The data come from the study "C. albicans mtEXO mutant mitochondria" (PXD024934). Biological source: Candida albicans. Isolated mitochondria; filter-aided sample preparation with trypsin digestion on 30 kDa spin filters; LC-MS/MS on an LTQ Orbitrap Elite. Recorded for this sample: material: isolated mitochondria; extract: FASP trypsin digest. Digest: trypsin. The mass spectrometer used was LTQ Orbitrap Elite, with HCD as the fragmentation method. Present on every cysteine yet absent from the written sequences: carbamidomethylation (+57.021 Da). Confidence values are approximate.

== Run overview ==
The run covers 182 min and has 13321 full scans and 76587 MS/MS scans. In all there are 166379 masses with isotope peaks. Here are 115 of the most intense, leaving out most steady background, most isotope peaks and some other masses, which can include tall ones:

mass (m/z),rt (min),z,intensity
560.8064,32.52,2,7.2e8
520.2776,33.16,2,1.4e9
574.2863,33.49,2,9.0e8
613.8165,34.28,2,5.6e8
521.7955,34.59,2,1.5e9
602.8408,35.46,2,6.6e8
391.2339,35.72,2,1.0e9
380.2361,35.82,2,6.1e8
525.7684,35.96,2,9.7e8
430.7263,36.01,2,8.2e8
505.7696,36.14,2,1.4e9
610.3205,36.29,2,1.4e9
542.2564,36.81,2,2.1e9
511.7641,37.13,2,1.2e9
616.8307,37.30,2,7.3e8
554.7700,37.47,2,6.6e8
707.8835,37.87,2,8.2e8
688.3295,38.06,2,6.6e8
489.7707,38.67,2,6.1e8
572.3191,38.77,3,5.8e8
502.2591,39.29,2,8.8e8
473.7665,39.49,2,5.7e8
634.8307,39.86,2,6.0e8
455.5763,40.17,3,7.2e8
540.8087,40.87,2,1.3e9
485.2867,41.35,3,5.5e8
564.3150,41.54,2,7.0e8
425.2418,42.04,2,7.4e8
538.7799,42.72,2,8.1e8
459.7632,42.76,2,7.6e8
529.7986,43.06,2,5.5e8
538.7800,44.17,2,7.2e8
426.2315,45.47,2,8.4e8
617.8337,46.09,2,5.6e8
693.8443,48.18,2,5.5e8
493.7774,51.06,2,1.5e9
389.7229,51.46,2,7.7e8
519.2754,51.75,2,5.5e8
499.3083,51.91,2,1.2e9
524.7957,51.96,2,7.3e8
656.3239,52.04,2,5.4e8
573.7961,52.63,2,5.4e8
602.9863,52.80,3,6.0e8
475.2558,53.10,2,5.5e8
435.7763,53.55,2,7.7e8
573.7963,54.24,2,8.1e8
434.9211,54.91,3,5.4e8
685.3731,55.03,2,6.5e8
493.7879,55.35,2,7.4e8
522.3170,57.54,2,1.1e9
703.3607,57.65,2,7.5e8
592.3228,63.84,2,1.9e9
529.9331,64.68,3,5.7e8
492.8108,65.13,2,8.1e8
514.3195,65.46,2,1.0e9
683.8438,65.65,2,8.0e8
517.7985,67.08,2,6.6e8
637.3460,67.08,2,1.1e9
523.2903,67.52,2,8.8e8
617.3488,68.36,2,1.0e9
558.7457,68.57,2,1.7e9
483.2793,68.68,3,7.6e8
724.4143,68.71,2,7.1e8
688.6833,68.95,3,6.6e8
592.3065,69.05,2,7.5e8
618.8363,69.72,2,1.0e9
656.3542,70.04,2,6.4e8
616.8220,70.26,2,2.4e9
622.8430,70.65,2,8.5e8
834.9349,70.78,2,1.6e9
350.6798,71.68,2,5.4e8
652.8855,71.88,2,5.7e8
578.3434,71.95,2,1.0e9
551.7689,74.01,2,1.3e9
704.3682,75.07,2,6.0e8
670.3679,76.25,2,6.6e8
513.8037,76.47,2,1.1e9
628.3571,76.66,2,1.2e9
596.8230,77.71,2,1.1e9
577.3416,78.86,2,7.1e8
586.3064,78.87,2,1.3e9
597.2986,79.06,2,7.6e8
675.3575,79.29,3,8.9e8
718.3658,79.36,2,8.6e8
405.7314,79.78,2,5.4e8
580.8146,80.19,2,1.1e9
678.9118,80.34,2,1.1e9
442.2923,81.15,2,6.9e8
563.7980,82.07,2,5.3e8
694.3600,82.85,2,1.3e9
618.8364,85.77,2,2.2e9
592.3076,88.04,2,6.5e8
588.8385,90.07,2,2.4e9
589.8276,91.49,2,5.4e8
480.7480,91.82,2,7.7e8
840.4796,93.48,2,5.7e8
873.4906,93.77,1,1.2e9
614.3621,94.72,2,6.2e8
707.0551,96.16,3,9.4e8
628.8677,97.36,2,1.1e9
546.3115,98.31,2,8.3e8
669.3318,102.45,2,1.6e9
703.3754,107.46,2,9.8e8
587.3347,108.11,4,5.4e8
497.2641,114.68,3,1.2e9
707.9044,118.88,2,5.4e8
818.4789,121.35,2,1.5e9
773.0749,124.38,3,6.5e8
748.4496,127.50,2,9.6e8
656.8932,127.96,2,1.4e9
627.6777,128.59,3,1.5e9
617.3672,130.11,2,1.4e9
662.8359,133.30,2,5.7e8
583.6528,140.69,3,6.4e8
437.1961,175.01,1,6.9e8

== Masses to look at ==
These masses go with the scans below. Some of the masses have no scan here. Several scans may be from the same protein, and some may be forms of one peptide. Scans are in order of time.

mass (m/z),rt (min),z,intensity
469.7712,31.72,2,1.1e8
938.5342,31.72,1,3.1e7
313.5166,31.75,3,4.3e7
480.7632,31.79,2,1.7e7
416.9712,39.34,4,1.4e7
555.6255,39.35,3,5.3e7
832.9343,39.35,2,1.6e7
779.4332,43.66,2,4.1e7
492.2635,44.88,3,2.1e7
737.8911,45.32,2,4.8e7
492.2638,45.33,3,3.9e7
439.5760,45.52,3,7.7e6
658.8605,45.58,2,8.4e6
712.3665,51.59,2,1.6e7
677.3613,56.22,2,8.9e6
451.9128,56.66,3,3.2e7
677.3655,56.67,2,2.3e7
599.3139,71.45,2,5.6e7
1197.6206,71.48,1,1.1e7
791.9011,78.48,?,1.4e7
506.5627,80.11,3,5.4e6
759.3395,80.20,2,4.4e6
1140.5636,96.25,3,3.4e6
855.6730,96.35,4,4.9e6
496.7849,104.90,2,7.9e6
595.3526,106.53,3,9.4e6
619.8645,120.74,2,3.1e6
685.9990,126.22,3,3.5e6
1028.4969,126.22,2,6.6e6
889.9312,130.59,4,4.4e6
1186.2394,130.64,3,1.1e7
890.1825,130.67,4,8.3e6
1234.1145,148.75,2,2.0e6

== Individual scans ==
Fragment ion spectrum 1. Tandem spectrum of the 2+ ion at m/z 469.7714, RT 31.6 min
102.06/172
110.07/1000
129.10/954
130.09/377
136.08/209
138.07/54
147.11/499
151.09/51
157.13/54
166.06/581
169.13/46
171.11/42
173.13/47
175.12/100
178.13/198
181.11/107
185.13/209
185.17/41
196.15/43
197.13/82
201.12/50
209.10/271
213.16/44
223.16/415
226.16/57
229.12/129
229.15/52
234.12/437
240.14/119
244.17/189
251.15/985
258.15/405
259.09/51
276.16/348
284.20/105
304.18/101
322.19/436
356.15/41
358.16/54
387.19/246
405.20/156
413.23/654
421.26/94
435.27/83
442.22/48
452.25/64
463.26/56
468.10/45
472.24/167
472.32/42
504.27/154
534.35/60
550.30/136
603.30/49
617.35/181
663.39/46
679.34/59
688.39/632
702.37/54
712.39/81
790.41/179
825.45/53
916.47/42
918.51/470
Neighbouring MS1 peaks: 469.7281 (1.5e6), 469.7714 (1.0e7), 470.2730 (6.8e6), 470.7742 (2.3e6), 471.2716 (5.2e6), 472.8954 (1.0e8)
Fragment matches: 147.11 is y1+, 276.16 is y2+, 405.20 is y3+, 504.27 is y4+, 617.35 is y5+, 688.39 is y6+, 825.45 is y7+, 413.23 is y7++, 251.15 is b2+, 322.19 is b3+, 435.27 is b4+, 534.35 is b5+, 663.39 is b6+, 129.10 is y1-H2O+, 130.09 is y1-NH3+, 258.15 is y2-H2O+, 387.19 is y3-H2O+, 304.18 is b3-H2O+, 223.16 is a2+, 157.13 is internal AL-CO, 181.11 is internal HA-CO, 185.13 is internal AL, 185.17 is internal LV-CO, 201.12 is internal VE-CO, 209.10 is internal HA, 213.16 is internal LV, 229.12 is internal VE, 259.09 is internal EE, 284.20 is internal ALV, 358.16 is internal VEE, 421.26 is internal HALV, 102.06 is imm E, 110.07 is imm H
Top hit: LHALVEEK
Match confidence: high
Protein: ATP-dependent RNA helicase SUB2 (SUB2, A0A1D8PKZ3)

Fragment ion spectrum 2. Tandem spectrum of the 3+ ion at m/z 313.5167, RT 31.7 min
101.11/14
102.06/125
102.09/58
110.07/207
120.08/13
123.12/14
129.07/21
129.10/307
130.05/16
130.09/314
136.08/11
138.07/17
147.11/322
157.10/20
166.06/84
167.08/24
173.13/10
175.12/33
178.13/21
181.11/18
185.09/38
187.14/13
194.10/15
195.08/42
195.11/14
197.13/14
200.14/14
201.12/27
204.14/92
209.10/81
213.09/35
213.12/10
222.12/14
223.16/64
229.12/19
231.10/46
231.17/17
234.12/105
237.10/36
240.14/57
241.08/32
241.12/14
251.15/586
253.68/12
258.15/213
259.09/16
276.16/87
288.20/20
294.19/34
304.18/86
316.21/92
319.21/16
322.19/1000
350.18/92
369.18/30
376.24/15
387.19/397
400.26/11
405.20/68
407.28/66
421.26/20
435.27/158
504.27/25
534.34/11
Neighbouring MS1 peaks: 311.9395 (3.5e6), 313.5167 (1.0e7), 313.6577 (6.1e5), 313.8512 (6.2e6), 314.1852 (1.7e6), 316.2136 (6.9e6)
Same neutral mass as scan 1, in a different charge state and at about the same time. The peaks in common include scan 1's b2+, b3+, b4+, b5+, y1+, y2+, y3+ and y4+.
Fragment matches: 147.11 is y1+, 276.16 is y2+, 405.20 is y3+, 504.27 is y4+, 251.15 is b2+, 322.19 is b3+, 435.27 is b4+, 534.34 is b5+, 129.10 is y1-H2O+, 130.09 is y1-NH3+, 258.15 is y2-H2O+, 387.19 is y3-H2O+, 194.10 is y3-H2O++, 304.18 is b3-H2O+, 223.16 is a2+, 294.19 is a3+, 407.28 is a4+, 181.11 is internal HA-CO, 201.12 is internal VE-CO, 209.10 is internal HA, 229.12 is internal VE, 231.10 is internal EE-CO, 241.08 is internal EE-H2O, 259.09 is internal EE, 421.26 is internal HALV, 101.11 is imm K, 102.06 is imm E, 110.07 is imm H
Top hit: LHALVEEK
Match confidence: high
Protein: ATP-dependent RNA helicase SUB2 (SUB2, A0A1D8PKZ3)

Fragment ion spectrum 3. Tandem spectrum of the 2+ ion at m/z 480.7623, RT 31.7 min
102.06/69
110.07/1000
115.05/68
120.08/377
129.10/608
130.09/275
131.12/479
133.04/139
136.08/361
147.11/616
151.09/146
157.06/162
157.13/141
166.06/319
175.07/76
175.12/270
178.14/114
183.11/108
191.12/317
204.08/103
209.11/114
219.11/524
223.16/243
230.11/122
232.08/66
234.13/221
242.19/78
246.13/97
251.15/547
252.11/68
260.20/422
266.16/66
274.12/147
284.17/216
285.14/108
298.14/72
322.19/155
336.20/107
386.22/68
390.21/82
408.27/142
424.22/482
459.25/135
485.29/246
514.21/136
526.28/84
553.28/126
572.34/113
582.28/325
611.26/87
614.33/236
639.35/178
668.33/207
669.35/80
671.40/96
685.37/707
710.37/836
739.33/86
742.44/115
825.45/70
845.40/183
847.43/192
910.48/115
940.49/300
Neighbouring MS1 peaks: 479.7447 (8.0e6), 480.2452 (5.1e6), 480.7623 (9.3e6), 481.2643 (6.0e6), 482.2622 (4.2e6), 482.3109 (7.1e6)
Compared with scan 2, this peptide measures about 21.98 Da heavier. Shared peaks include that scan's b2+, b3+ and y1+.
Fragment matches: 147.11 is y1+, 710.37 is y6+, 847.43 is y7+, 424.22 is y7++, 251.15 is b2+, 322.19 is b3+, 685.37 is b6+, 129.10 is y1-H2O+, 130.09 is y1-NH3+, 223.16 is a2+, 102.06 is imm E, 110.07 is imm H
Top hit: LHALVEEK and a sodium ion in place of a proton (+21.982 Da), position not fixed by the fragments
Match confidence: fairly high
Protein: ATP-dependent RNA helicase SUB2 (SUB2, A0A1D8PKZ3)

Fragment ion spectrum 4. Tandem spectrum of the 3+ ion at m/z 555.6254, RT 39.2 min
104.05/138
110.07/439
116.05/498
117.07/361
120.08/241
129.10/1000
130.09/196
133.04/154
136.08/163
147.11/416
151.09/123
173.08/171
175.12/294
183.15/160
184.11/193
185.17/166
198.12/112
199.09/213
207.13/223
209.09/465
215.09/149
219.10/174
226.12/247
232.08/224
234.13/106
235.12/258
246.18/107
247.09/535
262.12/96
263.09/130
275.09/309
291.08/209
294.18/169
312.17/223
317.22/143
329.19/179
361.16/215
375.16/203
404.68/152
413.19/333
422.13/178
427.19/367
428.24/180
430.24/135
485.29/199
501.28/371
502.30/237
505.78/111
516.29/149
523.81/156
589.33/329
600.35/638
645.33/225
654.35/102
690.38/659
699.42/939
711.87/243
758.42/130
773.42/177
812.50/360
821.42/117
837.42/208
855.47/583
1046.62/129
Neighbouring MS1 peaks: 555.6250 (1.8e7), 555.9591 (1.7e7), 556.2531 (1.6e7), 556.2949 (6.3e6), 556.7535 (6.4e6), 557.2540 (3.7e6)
Fragment matches: 175.12 is y1+, 329.19 is y3+, 430.24 is y4+, 501.28 is y5+, 600.35 is y6+, 699.42 is y7+, 812.50 is y8+, 1046.62 is y10+, 523.81 is y10++, 654.35 is y12++, 711.87 is y13++, 427.19 is b7++, 312.17 is y3-NH3+, 226.12 is b2-NH3+, 110.07 is imm H, 133.04 is imm C(cam)
Top hit: NKDTCPHIVVATPGR
Match confidence: high
Protein: ATP-dependent RNA helicase SUB2 (SUB2, A0A1D8PKZ3)

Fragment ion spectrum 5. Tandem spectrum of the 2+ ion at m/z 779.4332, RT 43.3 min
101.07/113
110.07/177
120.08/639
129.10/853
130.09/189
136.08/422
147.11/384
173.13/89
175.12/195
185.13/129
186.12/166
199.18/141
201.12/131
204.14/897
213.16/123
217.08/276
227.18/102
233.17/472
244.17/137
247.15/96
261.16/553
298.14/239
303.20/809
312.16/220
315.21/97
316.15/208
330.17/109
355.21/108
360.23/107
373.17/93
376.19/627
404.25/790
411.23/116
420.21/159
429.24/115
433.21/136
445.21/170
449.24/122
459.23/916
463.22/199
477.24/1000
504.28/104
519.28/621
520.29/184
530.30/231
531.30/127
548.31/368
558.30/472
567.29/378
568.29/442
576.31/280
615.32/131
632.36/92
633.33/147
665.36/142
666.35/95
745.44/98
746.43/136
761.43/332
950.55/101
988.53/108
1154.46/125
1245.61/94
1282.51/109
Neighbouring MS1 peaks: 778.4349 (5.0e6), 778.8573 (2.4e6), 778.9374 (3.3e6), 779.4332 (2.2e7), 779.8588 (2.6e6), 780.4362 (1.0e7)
Fragment matches: no ion series assigned
Top hit: unknown

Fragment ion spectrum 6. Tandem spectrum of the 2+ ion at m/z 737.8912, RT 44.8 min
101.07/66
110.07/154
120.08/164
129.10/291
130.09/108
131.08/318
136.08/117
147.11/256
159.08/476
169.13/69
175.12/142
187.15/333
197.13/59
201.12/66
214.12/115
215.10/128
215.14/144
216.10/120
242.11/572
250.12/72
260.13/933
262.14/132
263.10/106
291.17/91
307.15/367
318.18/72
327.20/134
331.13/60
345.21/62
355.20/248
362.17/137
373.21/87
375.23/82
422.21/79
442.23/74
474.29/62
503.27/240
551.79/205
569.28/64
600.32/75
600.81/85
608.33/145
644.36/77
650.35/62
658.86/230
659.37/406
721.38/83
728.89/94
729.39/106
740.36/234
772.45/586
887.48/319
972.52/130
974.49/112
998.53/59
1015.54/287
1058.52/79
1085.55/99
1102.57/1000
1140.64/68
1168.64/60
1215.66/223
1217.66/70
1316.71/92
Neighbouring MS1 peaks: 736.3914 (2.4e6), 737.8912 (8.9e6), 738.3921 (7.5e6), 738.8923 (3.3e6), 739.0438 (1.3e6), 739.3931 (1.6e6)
Fragment matches: 147.11 is y1+, 307.15 is y2+, 503.27 is y4+, 659.37 is y5+, 772.45 is y6+, 887.48 is y7+, 1015.54 is y8+, 1102.57 is y9+, 551.79 is y9++, 1215.66 is y10+, 608.33 is y10++, 1316.71 is y11+, 658.86 is y11++, 159.08 is b2+, 260.13 is b3+, 373.21 is b4+, 972.52 is b9+, 1168.64 is b11+, 129.10 is y1-H2O+, 130.09 is y1-NH3+, 1085.55 is y9-NH3+, 242.11 is b3-H2O+, 355.20 is b4-H2O+, 442.23 is b5-H2O+, 131.08 is a2+, 345.21 is a4+, 1140.64 is a11+, 728.89 is prec-H2O++, 169.13 is internal PV-CO, 187.15 is internal TL-CO, 197.13 is internal PV, 201.12 is internal LS, 215.14 is internal TL, 216.10 is internal SQ, 331.13 is internal SQD, 101.07 is imm Q, 729.39 is prec-H2O++ isotope
Top hit: SATLSQDIRPVCK
Match confidence: high
Protein: ATP-dependent RNA helicase SUB2 (SUB2, A0A1D8PKZ3)

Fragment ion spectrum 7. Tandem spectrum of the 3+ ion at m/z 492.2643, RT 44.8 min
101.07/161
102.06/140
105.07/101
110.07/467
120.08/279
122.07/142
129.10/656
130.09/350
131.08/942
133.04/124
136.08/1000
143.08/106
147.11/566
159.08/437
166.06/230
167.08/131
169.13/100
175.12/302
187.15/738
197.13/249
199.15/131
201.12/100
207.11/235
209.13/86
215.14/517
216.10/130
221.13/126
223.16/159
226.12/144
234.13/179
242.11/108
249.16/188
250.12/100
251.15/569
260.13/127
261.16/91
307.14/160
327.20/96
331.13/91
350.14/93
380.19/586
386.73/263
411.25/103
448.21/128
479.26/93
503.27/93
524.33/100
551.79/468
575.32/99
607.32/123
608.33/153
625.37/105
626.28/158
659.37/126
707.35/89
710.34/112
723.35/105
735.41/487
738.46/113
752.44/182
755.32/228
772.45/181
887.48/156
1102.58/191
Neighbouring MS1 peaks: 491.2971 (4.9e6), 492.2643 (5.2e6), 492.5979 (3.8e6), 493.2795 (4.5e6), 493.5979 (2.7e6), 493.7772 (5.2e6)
Same neutral mass as scan 6, at another charge and at about the same time. Recurring here: that scan's y2+, y4+, y5+, y6+, y7+, y9+, y9++ and y10++.
Fragment matches: 147.11 is y1+, 307.14 is y2+, 503.27 is y4+, 659.37 is y5+, 772.45 is y6+, 386.73 is y6++, 887.48 is y7+, 1102.58 is y9+, 551.79 is y9++, 608.33 is y10++, 159.08 is b2+, 260.13 is b3+, 129.10 is y1-H2O+, 130.09 is y1-NH3+, 242.11 is b3-H2O+, 131.08 is a2+, 331.13 is internal SQD, 101.07 is imm Q, 133.04 is imm C(cam)
Top hit: SATLSQDIRPVCK
Match confidence: high
Protein: ATP-dependent RNA helicase SUB2 (SUB2, A0A1D8PKZ3)

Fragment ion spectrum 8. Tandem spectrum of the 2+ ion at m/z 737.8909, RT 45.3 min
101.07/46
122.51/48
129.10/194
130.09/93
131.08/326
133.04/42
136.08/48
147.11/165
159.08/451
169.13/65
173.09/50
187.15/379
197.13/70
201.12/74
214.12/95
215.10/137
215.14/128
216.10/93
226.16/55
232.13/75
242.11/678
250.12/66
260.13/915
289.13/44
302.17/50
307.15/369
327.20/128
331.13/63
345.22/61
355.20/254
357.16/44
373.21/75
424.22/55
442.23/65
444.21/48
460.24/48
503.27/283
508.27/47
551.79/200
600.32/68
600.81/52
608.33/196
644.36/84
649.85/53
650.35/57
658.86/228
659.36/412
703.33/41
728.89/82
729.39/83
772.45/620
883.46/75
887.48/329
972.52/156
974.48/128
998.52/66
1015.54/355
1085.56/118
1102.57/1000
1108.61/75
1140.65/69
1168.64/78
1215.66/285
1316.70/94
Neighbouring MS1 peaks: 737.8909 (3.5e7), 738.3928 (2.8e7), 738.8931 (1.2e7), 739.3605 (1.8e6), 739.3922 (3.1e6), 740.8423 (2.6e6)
Same precursor as scan 6. The peaks in common include scan 6's y7+, y8+, y9+, y9++, y10+, y10++, y11+ and y11++.
Fragment matches: 147.11 is y1+, 307.15 is y2+, 503.27 is y4+, 659.36 is y5+, 772.45 is y6+, 887.48 is y7+, 1015.54 is y8+, 508.27 is y8++, 1102.57 is y9+, 551.79 is y9++, 1215.66 is y10+, 608.33 is y10++, 1316.70 is y11+, 658.86 is y11++, 159.08 is b2+, 260.13 is b3+, 373.21 is b4+, 460.24 is b5+, 703.33 is b7+, 972.52 is b9+, 1168.64 is b11+, 129.10 is y1-H2O+, 130.09 is y1-NH3+, 289.13 is y2-H2O+, 998.52 is y8-NH3+, 1085.56 is y9-NH3+, 649.85 is y11-H2O++, 242.11 is b3-H2O+, 355.20 is b4-H2O+, 442.23 is b5-H2O+, 131.08 is a2+, 232.13 is a3+, 345.22 is a4+, 1140.65 is a11+, 728.89 is prec-H2O++, 729.39 is prec-NH3++, 169.13 is internal PV-CO, 173.09 is internal AT, 187.15 is internal TL-CO, 197.13 is internal PV, 201.12 is internal LS, 215.14 is internal TL, 216.10 is internal SQ, 302.17 is internal TLS, 331.13 is internal SQD, 357.16 is internal PVC, 444.21 is internal LSQD, 101.07 is imm Q, 133.04 is imm C(cam), 650.35 is y11-H2O++ isotope
Top hit: SATLSQDIRPVCK
Match confidence: high
Protein: ATP-dependent RNA helicase SUB2 (SUB2, A0A1D8PKZ3)

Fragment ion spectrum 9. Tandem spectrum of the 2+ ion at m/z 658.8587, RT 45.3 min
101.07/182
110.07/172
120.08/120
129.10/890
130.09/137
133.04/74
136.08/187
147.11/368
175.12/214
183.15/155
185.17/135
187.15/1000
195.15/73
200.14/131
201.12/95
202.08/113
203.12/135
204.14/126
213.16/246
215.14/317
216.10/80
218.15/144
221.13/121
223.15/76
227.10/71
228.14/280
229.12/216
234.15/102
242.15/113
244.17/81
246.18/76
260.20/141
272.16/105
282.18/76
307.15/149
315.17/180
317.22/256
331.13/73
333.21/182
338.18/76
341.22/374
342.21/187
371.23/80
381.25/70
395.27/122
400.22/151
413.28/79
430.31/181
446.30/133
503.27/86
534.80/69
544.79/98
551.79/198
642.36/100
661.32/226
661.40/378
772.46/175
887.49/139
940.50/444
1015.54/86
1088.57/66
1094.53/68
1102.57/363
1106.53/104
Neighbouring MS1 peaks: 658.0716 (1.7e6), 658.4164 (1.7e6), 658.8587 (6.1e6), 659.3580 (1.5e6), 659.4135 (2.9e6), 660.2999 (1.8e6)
Relative to scan 8, this peptide measures about 158.06 Da lighter. Recurring here: that scan's y1+, y2+, y4+, y6+, y7+, y8+, y9+ and y9++. Moved by the same mass: that scan's b4+ to 215.14 (b2+ here).
Fragment matches: 147.11 is y1+, 307.15 is y2+, 503.27 is y4+, 772.46 is y6+, 887.49 is y7+, 1015.54 is y8+, 1102.57 is y9+, 551.79 is y9++, 215.14 is b2+, 129.10 is y1-H2O+, 130.09 is y1-NH3+, 187.15 is a2+, 331.13 is internal SQD, 101.07 is imm Q, 133.04 is imm C(cam)
Top hit: TLSQDIRPVCK
Match confidence: high
Protein: ATP-dependent RNA helicase SUB2 (SUB2, A0A1D8PKZ3)

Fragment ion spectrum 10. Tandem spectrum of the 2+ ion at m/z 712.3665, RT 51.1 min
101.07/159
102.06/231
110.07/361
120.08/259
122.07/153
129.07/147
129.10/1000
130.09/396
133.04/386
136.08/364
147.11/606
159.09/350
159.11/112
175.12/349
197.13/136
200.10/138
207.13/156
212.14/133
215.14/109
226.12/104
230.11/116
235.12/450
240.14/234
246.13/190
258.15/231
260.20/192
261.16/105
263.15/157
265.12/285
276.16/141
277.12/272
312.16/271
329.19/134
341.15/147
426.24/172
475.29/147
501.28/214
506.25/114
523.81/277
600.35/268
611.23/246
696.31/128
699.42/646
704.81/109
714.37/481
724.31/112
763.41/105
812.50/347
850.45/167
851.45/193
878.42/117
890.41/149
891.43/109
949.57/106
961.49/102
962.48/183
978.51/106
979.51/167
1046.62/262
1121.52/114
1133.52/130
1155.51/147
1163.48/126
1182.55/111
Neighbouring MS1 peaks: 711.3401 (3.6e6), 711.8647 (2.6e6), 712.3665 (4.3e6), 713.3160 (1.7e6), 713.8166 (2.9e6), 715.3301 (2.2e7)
Fragment matches: 175.12 is y1+, 329.19 is y3+, 501.28 is y5+, 600.35 is y6+, 699.42 is y7+, 812.50 is y8+, 949.57 is y9+, 475.29 is y9++, 1046.62 is y10+, 523.81 is y10++, 611.23 is b5+, 724.31 is b6+, 110.07 is imm H, 133.04 is imm C(cam)
Top hit: DTCPHIVVATPGR at M+1
Match confidence: high
Protein: ATP-dependent RNA helicase SUB2 (SUB2, A0A1D8PKZ3)

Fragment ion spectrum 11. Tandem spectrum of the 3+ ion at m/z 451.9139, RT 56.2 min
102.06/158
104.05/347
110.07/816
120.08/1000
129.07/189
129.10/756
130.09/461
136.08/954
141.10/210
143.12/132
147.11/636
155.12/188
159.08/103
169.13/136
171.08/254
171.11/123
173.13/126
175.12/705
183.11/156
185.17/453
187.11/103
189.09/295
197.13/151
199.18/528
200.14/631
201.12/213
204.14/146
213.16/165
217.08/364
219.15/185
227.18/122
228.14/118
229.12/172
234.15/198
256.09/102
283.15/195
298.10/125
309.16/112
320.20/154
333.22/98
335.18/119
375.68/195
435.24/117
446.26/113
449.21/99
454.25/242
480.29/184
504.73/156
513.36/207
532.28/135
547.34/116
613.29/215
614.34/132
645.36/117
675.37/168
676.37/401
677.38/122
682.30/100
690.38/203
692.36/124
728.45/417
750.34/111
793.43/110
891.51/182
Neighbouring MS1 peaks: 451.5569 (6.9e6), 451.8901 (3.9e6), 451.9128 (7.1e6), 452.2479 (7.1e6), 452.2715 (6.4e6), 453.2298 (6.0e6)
Fragment matches: 175.12 is y1+, 513.36 is y4+, 728.45 is y7+, 891.51 is y8+, 446.26 is y8++, 217.08 is b2+, 200.14 is y3-NH3++, 189.09 is a2+, 120.08 is imm F, 136.08 is imm Y
Top hit: TDVFYGGTPIKR
Match confidence: fairly high
Protein: ATP-dependent RNA helicase SUB2 (SUB2, A0A1D8PKZ3)

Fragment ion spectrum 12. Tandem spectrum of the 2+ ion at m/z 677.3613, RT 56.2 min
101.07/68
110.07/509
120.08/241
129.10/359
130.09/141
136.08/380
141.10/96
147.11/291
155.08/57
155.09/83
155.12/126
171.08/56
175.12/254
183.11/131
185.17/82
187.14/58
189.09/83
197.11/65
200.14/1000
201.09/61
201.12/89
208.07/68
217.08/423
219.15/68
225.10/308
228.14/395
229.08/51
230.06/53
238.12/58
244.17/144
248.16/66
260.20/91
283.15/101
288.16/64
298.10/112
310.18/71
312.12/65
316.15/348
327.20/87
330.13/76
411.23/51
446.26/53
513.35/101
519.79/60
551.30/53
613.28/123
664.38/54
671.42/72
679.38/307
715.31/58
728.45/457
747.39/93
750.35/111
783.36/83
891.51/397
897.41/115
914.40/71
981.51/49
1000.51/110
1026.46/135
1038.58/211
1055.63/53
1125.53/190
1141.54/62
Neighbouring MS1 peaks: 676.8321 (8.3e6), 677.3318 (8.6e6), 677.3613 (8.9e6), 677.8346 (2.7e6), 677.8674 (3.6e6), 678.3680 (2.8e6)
Same neutral mass as scan 11, in a different charge state and at about the same time. Shared peaks include scan 11's b2+, y1+, y4+, y7+, y8+ and y8++.
Fragment matches: 175.12 is y1+, 513.35 is y4+, 671.42 is y6+, 728.45 is y7+, 891.51 is y8+, 446.26 is y8++, 1038.58 is y9+, 519.79 is y9++, 217.08 is b2+, 316.15 is b3+, 189.09 is a2+, 288.16 is a3+, 120.08 is imm F, 136.08 is imm Y
Top hit: TDVFYGGTPIKR
Match confidence: fairly high
Protein: ATP-dependent RNA helicase SUB2 (SUB2, A0A1D8PKZ3)
Probably co-isolated: NIVEFHSDYTK (2+, m/z 676.83): 147.11 is y1+, 228.14 is b2+, 248.16 is y2+, 327.20 is b3+, 411.23 is y3+, 613.28 is y5+, 750.35 is y6+, 897.41 is y7+, 1026.46 is y8+, 1125.53 is y9+

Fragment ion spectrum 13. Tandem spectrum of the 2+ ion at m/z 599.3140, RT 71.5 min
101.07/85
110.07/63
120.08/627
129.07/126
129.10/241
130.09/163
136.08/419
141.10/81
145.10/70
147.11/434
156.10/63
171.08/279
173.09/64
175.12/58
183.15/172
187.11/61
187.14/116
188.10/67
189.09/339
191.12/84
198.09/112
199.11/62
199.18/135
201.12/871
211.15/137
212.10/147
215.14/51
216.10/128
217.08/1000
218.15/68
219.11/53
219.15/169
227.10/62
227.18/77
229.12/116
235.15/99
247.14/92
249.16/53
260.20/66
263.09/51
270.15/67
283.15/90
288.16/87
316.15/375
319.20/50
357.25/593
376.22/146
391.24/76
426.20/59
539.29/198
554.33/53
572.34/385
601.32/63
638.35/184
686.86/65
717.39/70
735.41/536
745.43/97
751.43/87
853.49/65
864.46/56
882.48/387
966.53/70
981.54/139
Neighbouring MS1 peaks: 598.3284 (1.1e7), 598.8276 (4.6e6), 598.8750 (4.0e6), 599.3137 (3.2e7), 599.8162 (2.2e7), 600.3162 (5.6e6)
Against scan 12, this peptide measures about 156.09 Da lighter. The peaks in common include that scan's b2+ and b3+. Moved by the same mass: scan 12's y4+ to 357.25 (y3+ here), y7+ to 572.34 (y6+ here), y8+ to 735.41 (y7+ here), y9+ to 882.48 (y8+ here).
Fragment matches: 147.11 is y1+, 260.20 is y2+, 357.25 is y3+, 572.34 is y6+, 735.41 is y7+, 882.48 is y8+, 981.54 is y9+, 217.08 is b2+, 316.15 is b3+, 129.10 is y1-H2O+, 130.09 is y1-NH3+, 249.16 is y5-H2O++, 554.33 is y6-H2O+, 864.46 is y8-H2O+, 189.09 is a2+, 288.16 is a3+, 183.15 is internal PI-CO, 198.09 is internal GGT-H2O, 199.11 is internal TP, 211.15 is internal PI, 216.10 is internal GGT, 219.15 is internal VF-CO, 247.14 is internal VF, 120.08 is imm F, 136.08 is imm Y
Top hit: TDVFYGGTPIK
Match confidence: high
Protein: ATP-dependent RNA helicase SUB2 (SUB2, A0A1D8PKZ3)

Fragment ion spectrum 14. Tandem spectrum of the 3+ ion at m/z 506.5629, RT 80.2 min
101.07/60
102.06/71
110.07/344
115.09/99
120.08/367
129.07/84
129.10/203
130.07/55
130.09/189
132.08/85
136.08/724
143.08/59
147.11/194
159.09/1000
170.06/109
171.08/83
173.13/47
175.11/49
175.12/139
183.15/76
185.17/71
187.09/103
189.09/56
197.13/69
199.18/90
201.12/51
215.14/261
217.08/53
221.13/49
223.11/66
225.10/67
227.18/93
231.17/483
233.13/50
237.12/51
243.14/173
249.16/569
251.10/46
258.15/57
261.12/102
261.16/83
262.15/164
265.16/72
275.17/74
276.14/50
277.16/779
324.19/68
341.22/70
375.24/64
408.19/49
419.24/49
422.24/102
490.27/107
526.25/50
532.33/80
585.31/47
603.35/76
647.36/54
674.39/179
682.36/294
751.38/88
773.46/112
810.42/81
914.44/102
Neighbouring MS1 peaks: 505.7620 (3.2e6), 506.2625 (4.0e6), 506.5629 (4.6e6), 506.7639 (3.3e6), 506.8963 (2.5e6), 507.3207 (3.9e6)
Fragment matches: 175.12 is y1+, 262.15 is y2+, 375.24 is y3+, 490.27 is y4+, 751.38 is y6+, 914.44 is y7+, 526.25 is y8++, 217.08 is b2+, 237.12 is y4-NH3++, 189.09 is a2+, 110.07 is imm H, 120.08 is imm F, 136.08 is imm Y
Top hit: TDYSHYFNDLSR
Match confidence: high
Protein: Dck1p (DCK1, A0A1D8PH11)

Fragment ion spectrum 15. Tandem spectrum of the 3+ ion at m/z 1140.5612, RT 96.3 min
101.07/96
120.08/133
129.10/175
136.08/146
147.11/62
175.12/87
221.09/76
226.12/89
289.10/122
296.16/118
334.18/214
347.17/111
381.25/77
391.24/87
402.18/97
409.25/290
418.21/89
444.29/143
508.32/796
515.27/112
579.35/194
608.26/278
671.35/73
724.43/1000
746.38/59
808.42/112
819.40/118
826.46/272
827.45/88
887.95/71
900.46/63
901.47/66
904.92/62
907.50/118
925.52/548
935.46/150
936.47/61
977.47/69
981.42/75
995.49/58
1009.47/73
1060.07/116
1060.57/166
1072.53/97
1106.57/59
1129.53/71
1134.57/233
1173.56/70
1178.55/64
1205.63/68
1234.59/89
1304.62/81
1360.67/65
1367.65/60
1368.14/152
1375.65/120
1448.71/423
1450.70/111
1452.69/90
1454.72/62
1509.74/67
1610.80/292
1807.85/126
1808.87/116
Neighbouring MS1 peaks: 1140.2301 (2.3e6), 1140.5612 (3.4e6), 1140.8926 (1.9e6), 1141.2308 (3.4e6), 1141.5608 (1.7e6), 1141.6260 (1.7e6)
Fragment matches: 175.12 is y1+, 935.46 is y7+, 1448.71 is y12+, 1234.59 is y20++, 1367.65 is y22++, 1452.69 is y24++, 289.10 is b2+, 402.18 is b3+, 515.27 is b4+, 1808.87 is y15-H2O+, 977.47 is b16-NH3++, 101.07 is a1+, 120.08 is imm F, 136.08 is imm Y
Top hit: QCLLGLHEIYHNNSYKPTSLDQENFIER at M+1
Match confidence: low
Alternative assignments: QCLLGLHEIYHN[Deamidated]NSYKPTSLDQENFIER (very low); QCLLGLHEIYHNN[Deamidated]SYKPTSLDQENFIER (very low)
Either deamidation, or the instrument picked a heavier isotope.
Protein: Dck1p (DCK1, A0A1D8PH11)

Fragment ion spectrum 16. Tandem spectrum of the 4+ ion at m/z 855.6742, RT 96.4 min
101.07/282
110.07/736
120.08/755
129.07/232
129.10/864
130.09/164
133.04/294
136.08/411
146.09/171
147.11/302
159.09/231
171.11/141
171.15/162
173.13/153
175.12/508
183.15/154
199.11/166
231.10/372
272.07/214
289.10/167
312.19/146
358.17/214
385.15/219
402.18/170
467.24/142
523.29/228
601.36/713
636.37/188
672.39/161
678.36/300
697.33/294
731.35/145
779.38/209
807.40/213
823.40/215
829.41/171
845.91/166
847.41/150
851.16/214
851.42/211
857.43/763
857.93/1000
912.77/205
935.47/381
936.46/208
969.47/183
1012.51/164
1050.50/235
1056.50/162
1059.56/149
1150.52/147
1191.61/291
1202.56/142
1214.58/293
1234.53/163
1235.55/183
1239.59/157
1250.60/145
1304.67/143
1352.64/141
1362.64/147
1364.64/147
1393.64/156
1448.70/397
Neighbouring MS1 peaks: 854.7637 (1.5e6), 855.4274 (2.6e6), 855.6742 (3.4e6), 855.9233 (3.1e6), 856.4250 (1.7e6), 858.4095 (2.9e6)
Fragment matches: 175.12 is y1+, 678.36 is y5+, 807.40 is y6+, 935.47 is y7+, 1050.50 is y8+, 1250.60 is y10+, 1448.70 is y12+, 731.35 is y18+++, 823.40 is y20+++, 289.10 is b2+, 402.18 is b3+, 272.07 is b2-NH3+, 385.15 is b3-NH3+, 467.24 is b8-H2O++, 1362.64 is b23-NH3++, 101.07 is a1+, 851.16 is prec-NH3++++, 110.07 is imm H, 120.08 is imm F, 133.04 is imm C(cam), 136.08 is imm Y, 851.42 is prec-NH3++++ isotope
Top hit: QCLLGLHEIYHNNSYKPTSLDQENFIER at M+1
Match confidence: fairly high
Protein: Dck1p (DCK1, A0A1D8PH11)

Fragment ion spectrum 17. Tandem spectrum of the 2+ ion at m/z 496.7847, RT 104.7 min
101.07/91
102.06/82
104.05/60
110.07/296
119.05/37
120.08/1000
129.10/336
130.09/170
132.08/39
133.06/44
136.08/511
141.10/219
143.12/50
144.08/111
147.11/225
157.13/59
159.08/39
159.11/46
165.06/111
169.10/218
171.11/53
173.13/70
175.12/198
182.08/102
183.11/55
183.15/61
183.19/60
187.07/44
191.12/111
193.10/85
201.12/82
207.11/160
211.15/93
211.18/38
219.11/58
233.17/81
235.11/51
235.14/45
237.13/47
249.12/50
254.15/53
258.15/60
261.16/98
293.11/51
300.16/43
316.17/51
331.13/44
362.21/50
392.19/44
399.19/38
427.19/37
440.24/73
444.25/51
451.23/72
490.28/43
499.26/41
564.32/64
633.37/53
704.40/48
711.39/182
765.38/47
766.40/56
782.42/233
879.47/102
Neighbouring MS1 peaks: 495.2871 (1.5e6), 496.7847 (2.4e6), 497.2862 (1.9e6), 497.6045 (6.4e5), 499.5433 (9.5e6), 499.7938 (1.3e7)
Fragment matches: 175.12 is y1+, 451.23 is y3+, 564.32 is y4+, 711.39 is y5+, 782.42 is y6+, 879.47 is y7+, 440.24 is y7++, 211.15 is b2+, 183.15 is a2+, 102.06 is imm E, 120.08 is imm F
Top hit: IPAFIFER
Match confidence: high
Protein: Casein kinase II subunit alpha (CKA2, Q59ZI9)

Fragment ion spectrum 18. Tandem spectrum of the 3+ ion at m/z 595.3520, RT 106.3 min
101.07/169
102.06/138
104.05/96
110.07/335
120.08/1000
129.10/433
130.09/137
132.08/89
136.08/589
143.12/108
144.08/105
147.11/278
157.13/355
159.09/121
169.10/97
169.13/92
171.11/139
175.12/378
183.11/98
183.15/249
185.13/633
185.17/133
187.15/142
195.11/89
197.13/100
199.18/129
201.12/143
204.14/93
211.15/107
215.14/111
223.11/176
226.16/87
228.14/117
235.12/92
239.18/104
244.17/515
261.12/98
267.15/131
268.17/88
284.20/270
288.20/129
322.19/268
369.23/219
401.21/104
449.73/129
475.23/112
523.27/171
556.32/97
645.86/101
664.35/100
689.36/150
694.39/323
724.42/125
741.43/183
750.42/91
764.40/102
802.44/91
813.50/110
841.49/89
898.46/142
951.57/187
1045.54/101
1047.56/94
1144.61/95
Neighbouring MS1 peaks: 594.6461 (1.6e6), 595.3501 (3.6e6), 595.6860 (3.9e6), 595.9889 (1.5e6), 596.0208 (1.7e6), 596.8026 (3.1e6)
Fragment matches: 147.11 is y1+, 244.17 is y2+, 645.86 is y12++, 694.39 is y13++, 185.13 is b2+, 284.20 is b3+, 129.10 is y1-H2O+, 130.09 is y1-NH3+, 226.16 is y2-H2O+, 157.13 is a2+, 268.17 is internal PVA, 102.06 is imm E, 110.07 is imm H
Top hit: LAVLPPVAVEHLSDVPK
Match confidence: fairly high
Protein: Dck1p (DCK1, A0A1D8PH11)

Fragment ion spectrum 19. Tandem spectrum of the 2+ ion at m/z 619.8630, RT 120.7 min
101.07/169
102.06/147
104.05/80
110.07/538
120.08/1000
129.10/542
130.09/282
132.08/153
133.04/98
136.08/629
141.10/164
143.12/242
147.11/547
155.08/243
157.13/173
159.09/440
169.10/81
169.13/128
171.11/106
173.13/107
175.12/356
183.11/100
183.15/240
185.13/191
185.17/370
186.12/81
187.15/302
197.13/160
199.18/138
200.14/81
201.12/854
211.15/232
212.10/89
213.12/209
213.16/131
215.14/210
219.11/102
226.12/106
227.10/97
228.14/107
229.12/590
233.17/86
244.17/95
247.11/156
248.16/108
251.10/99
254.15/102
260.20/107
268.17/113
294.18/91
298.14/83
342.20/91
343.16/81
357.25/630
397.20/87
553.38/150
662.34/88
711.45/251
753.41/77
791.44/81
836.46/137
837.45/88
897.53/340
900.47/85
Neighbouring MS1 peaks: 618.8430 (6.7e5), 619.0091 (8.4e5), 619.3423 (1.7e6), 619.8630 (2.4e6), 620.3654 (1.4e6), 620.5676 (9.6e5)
Fragment matches: 147.11 is y1+, 260.20 is y2+, 357.25 is y3+, 553.38 is y5+, 711.45 is y7+, 897.53 is y8+, 229.12 is b2+, 342.20 is b3+, 129.10 is y1-H2O+, 130.09 is y1-NH3+, 201.12 is a2+, 294.18 is internal PVP, 159.09 is imm W
Top hit: DLIWGTPVPLK
Match confidence: high
Protein: methionine--tRNA ligase (MES1, A0A1D8PP21)

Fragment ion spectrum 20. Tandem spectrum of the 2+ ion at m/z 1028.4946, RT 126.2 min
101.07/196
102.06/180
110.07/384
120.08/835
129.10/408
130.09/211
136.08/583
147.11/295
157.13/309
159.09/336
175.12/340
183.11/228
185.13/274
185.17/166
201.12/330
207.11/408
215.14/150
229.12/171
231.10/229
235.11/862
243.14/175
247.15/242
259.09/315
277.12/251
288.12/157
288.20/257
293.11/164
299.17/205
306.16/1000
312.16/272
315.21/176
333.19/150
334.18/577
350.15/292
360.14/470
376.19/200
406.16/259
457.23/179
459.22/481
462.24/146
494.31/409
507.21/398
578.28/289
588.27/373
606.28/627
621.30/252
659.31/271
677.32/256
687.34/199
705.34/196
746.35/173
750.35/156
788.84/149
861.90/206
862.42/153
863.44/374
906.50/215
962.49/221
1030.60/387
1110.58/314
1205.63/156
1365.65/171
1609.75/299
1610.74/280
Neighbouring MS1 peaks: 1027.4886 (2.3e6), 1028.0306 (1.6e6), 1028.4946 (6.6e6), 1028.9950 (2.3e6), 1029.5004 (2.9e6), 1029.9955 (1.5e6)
Fragment matches: 175.12 is y1+, 306.16 is y2+, 621.30 is y5+, 750.35 is y6+, 863.44 is y7+, 962.49 is y8+, 1205.63 is y10+, 1365.65 is y11+, 861.90 is y14++, 235.11 is b2+, 334.18 is b3+, 588.27 is b10-H2O++, 207.11 is a2+, 457.23 is internal VIDE, 102.06 is imm E, 120.08 is imm F
Top hit: SFVIDECDKVLESIDMR
Match confidence: high
Protein: ATP-dependent RNA helicase SUB2 (SUB2, A0A1D8PKZ3)

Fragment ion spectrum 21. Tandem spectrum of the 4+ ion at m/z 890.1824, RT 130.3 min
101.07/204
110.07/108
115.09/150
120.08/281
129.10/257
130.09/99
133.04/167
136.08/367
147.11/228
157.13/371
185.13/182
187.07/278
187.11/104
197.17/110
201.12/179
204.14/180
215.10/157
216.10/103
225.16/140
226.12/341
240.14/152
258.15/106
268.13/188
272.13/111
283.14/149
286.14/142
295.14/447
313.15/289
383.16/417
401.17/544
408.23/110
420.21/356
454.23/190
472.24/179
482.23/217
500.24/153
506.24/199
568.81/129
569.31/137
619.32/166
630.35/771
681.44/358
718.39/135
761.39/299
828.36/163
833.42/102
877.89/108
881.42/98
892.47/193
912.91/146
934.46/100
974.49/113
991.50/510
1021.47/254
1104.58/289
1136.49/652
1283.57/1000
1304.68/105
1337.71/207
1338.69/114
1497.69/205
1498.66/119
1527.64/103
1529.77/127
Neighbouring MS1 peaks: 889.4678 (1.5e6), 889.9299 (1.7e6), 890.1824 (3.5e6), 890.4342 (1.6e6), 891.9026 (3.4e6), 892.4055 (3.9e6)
Fragment matches: 147.11 is y1+, 506.24 is y4+, 619.32 is y5+, 718.39 is y6+, 833.42 is y7+, 934.46 is y8+, 991.50 is y9+, 1104.58 is y10+, 1304.68 is y12+, 1529.77 is y14+, 185.13 is b2+, 1527.64 is b14+, 828.36 is b15++, 877.89 is b16++, 129.10 is y1-H2O+, 130.09 is y1-NH3+, 201.12 is y2-NH3+, 157.13 is a2+, 286.14 is internal IGD, 295.14 is internal PQS-H2O, 313.15 is internal PQS, 101.07 is imm Q, 110.07 is imm H, 120.08 is imm F, 133.04 is imm C(cam)
Top hit: AIGDCGFEHPSEVQQVCIPQSILGTDVLCQAK at M+1
Match confidence: fairly high
Protein: ATP-dependent RNA helicase SUB2 (SUB2, A0A1D8PKZ3)

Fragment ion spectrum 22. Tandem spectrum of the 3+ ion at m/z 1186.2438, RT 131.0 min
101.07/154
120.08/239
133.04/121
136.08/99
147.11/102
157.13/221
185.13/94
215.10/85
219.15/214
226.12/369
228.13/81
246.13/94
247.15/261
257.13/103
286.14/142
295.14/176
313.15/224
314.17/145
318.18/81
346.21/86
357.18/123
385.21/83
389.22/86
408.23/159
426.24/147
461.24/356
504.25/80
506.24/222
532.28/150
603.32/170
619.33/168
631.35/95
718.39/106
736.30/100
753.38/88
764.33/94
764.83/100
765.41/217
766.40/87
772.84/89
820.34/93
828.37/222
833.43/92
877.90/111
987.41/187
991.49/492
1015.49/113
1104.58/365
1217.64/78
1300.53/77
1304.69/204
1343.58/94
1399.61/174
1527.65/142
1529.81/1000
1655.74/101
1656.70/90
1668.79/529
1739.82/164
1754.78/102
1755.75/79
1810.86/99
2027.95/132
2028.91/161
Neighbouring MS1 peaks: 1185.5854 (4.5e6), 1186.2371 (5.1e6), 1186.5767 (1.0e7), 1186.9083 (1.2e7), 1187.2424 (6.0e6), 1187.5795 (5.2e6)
Fragment matches: 147.11 is y1+, 346.21 is y3+, 506.24 is y4+, 619.33 is y5+, 718.39 is y6+, 833.43 is y7+, 991.49 is y9+, 1104.58 is y10+, 1217.64 is y11+, 1304.69 is y12+, 1529.81 is y14+, 765.41 is y14++, 185.13 is b2+, 357.18 is b4+, 987.41 is b9+, 1300.53 is b12+, 1399.61 is b13+, 1527.65 is b14+, 764.33 is b14++, 1655.74 is b15+, 828.37 is b15++, 1754.78 is b16+, 877.90 is b16++, 157.13 is a2+, 215.10 is internal DV, 226.12 is internal PQ, 228.13 is internal VQ, 257.13 is internal QQ, 286.14 is internal IGD, 295.14 is internal PQS-H2O, 313.15 is internal PQS, 426.24 is internal IPQS, 101.07 is imm Q, 120.08 is imm F, 133.04 is imm C(cam), 764.83 is b14++ isotope
Top hit: AIGDCGFEHPSEVQQVCIPQSILGTDVLCQAK
Match confidence: high
Protein: ATP-dependent RNA helicase SUB2 (SUB2, A0A1D8PKZ3)
Probably co-isolated: FVVDVAAPVENDVFDQESYVK (2+, m/z 1185.59): 247.15 is b2+, 461.24 is b4+, 631.35 is b6+, 753.38 is y6+, 1668.79 is y14+, 1739.82 is y15+, 1810.86 is y16+

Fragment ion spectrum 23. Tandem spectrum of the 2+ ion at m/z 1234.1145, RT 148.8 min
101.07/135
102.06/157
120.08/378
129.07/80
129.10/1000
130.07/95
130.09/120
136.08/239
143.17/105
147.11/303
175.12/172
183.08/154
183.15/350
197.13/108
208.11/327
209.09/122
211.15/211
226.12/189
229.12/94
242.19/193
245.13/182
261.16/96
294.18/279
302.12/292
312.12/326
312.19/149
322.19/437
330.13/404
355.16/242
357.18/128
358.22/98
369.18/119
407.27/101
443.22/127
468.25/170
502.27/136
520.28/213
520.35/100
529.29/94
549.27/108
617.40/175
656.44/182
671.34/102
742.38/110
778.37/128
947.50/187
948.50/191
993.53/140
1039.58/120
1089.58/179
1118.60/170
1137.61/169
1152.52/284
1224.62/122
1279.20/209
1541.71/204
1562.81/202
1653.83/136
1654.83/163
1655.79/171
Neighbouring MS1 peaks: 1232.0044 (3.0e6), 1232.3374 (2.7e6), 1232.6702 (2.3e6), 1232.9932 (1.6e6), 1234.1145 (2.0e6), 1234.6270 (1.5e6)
Fragment matches: no ion series assigned
Top hit: unidentified

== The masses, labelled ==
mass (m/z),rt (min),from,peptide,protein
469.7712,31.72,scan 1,LHALVEEK,SUB2
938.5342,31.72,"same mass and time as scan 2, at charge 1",LHALVEEK,SUB2
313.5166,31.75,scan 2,LHALVEEK,SUB2
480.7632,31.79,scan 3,"LHALVEEK and a sodium ion in place of a proton (+21.982 Da), position not fixed by the fragments",SUB2
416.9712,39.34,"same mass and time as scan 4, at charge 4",NKDTCPHIVVATPGR,SUB2
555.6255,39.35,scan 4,NKDTCPHIVVATPGR,SUB2
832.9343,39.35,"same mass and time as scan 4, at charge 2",NKDTCPHIVVATPGR,SUB2
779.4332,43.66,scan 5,unknown,-
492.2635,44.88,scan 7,SATLSQDIRPVCK,SUB2
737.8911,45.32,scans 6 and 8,SATLSQDIRPVCK,SUB2
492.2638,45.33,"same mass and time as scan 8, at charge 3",SATLSQDIRPVCK,SUB2
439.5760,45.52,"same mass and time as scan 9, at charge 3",TLSQDIRPVCK,SUB2
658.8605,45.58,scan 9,TLSQDIRPVCK,SUB2
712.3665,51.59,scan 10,DTCPHIVVATPGR at M+1,SUB2
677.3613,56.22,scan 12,TDVFYGGTPIKR,SUB2
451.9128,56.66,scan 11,TDVFYGGTPIKR,SUB2
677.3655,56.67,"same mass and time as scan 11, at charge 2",TDVFYGGTPIKR,SUB2
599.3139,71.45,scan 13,TDVFYGGTPIK,SUB2
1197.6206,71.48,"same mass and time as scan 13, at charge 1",TDVFYGGTPIK,SUB2
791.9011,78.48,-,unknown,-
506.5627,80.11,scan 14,TDYSHYFNDLSR,DCK1
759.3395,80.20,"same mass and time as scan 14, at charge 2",TDYSHYFNDLSR,DCK1
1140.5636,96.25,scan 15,QCLLGLHEIYHNNSYKPTSLDQENFIER at M+1 (uncertain),DCK1
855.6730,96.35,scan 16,QCLLGLHEIYHNNSYKPTSLDQENFIER at M+1,DCK1
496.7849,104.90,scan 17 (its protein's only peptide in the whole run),IPAFIFER,CKA2 (rests on one peptide)
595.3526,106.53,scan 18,LAVLPPVAVEHLSDVPK,DCK1
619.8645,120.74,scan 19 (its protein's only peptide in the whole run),DLIWGTPVPLK,MES1 (rests on one peptide)
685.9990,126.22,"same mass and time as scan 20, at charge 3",SFVIDECDKVLESIDMR,SUB2
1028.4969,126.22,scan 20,SFVIDECDKVLESIDMR,SUB2
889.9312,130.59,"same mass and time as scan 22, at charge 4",AIGDCGFEHPSEVQQVCIPQSILGTDVLCQAK,SUB2
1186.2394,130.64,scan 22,AIGDCGFEHPSEVQQVCIPQSILGTDVLCQAK,SUB2
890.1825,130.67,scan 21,AIGDCGFEHPSEVQQVCIPQSILGTDVLCQAK at M+1,SUB2
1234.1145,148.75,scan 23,unknown,-

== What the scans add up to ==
- Scans 1, 2, 3, 4, 6, 7, 8, 9, 10, 11, 12, 13, 20, 21 and 22: 9 peptides of ATP-dependent RNA helicase SUB2 (SUB2, A0A1D8PKZ3). These scans cover residues 63-94, 149-160, 167-189, 198-214 and 234-246 of its 433 residues.
- Scans 14, 15, 16 and 18: 3 peptides of Dck1p (DCK1, A0A1D8PH11). These scans cover residues 1189-1205, 1304-1331 and 1695-1706 of its 1914 residues.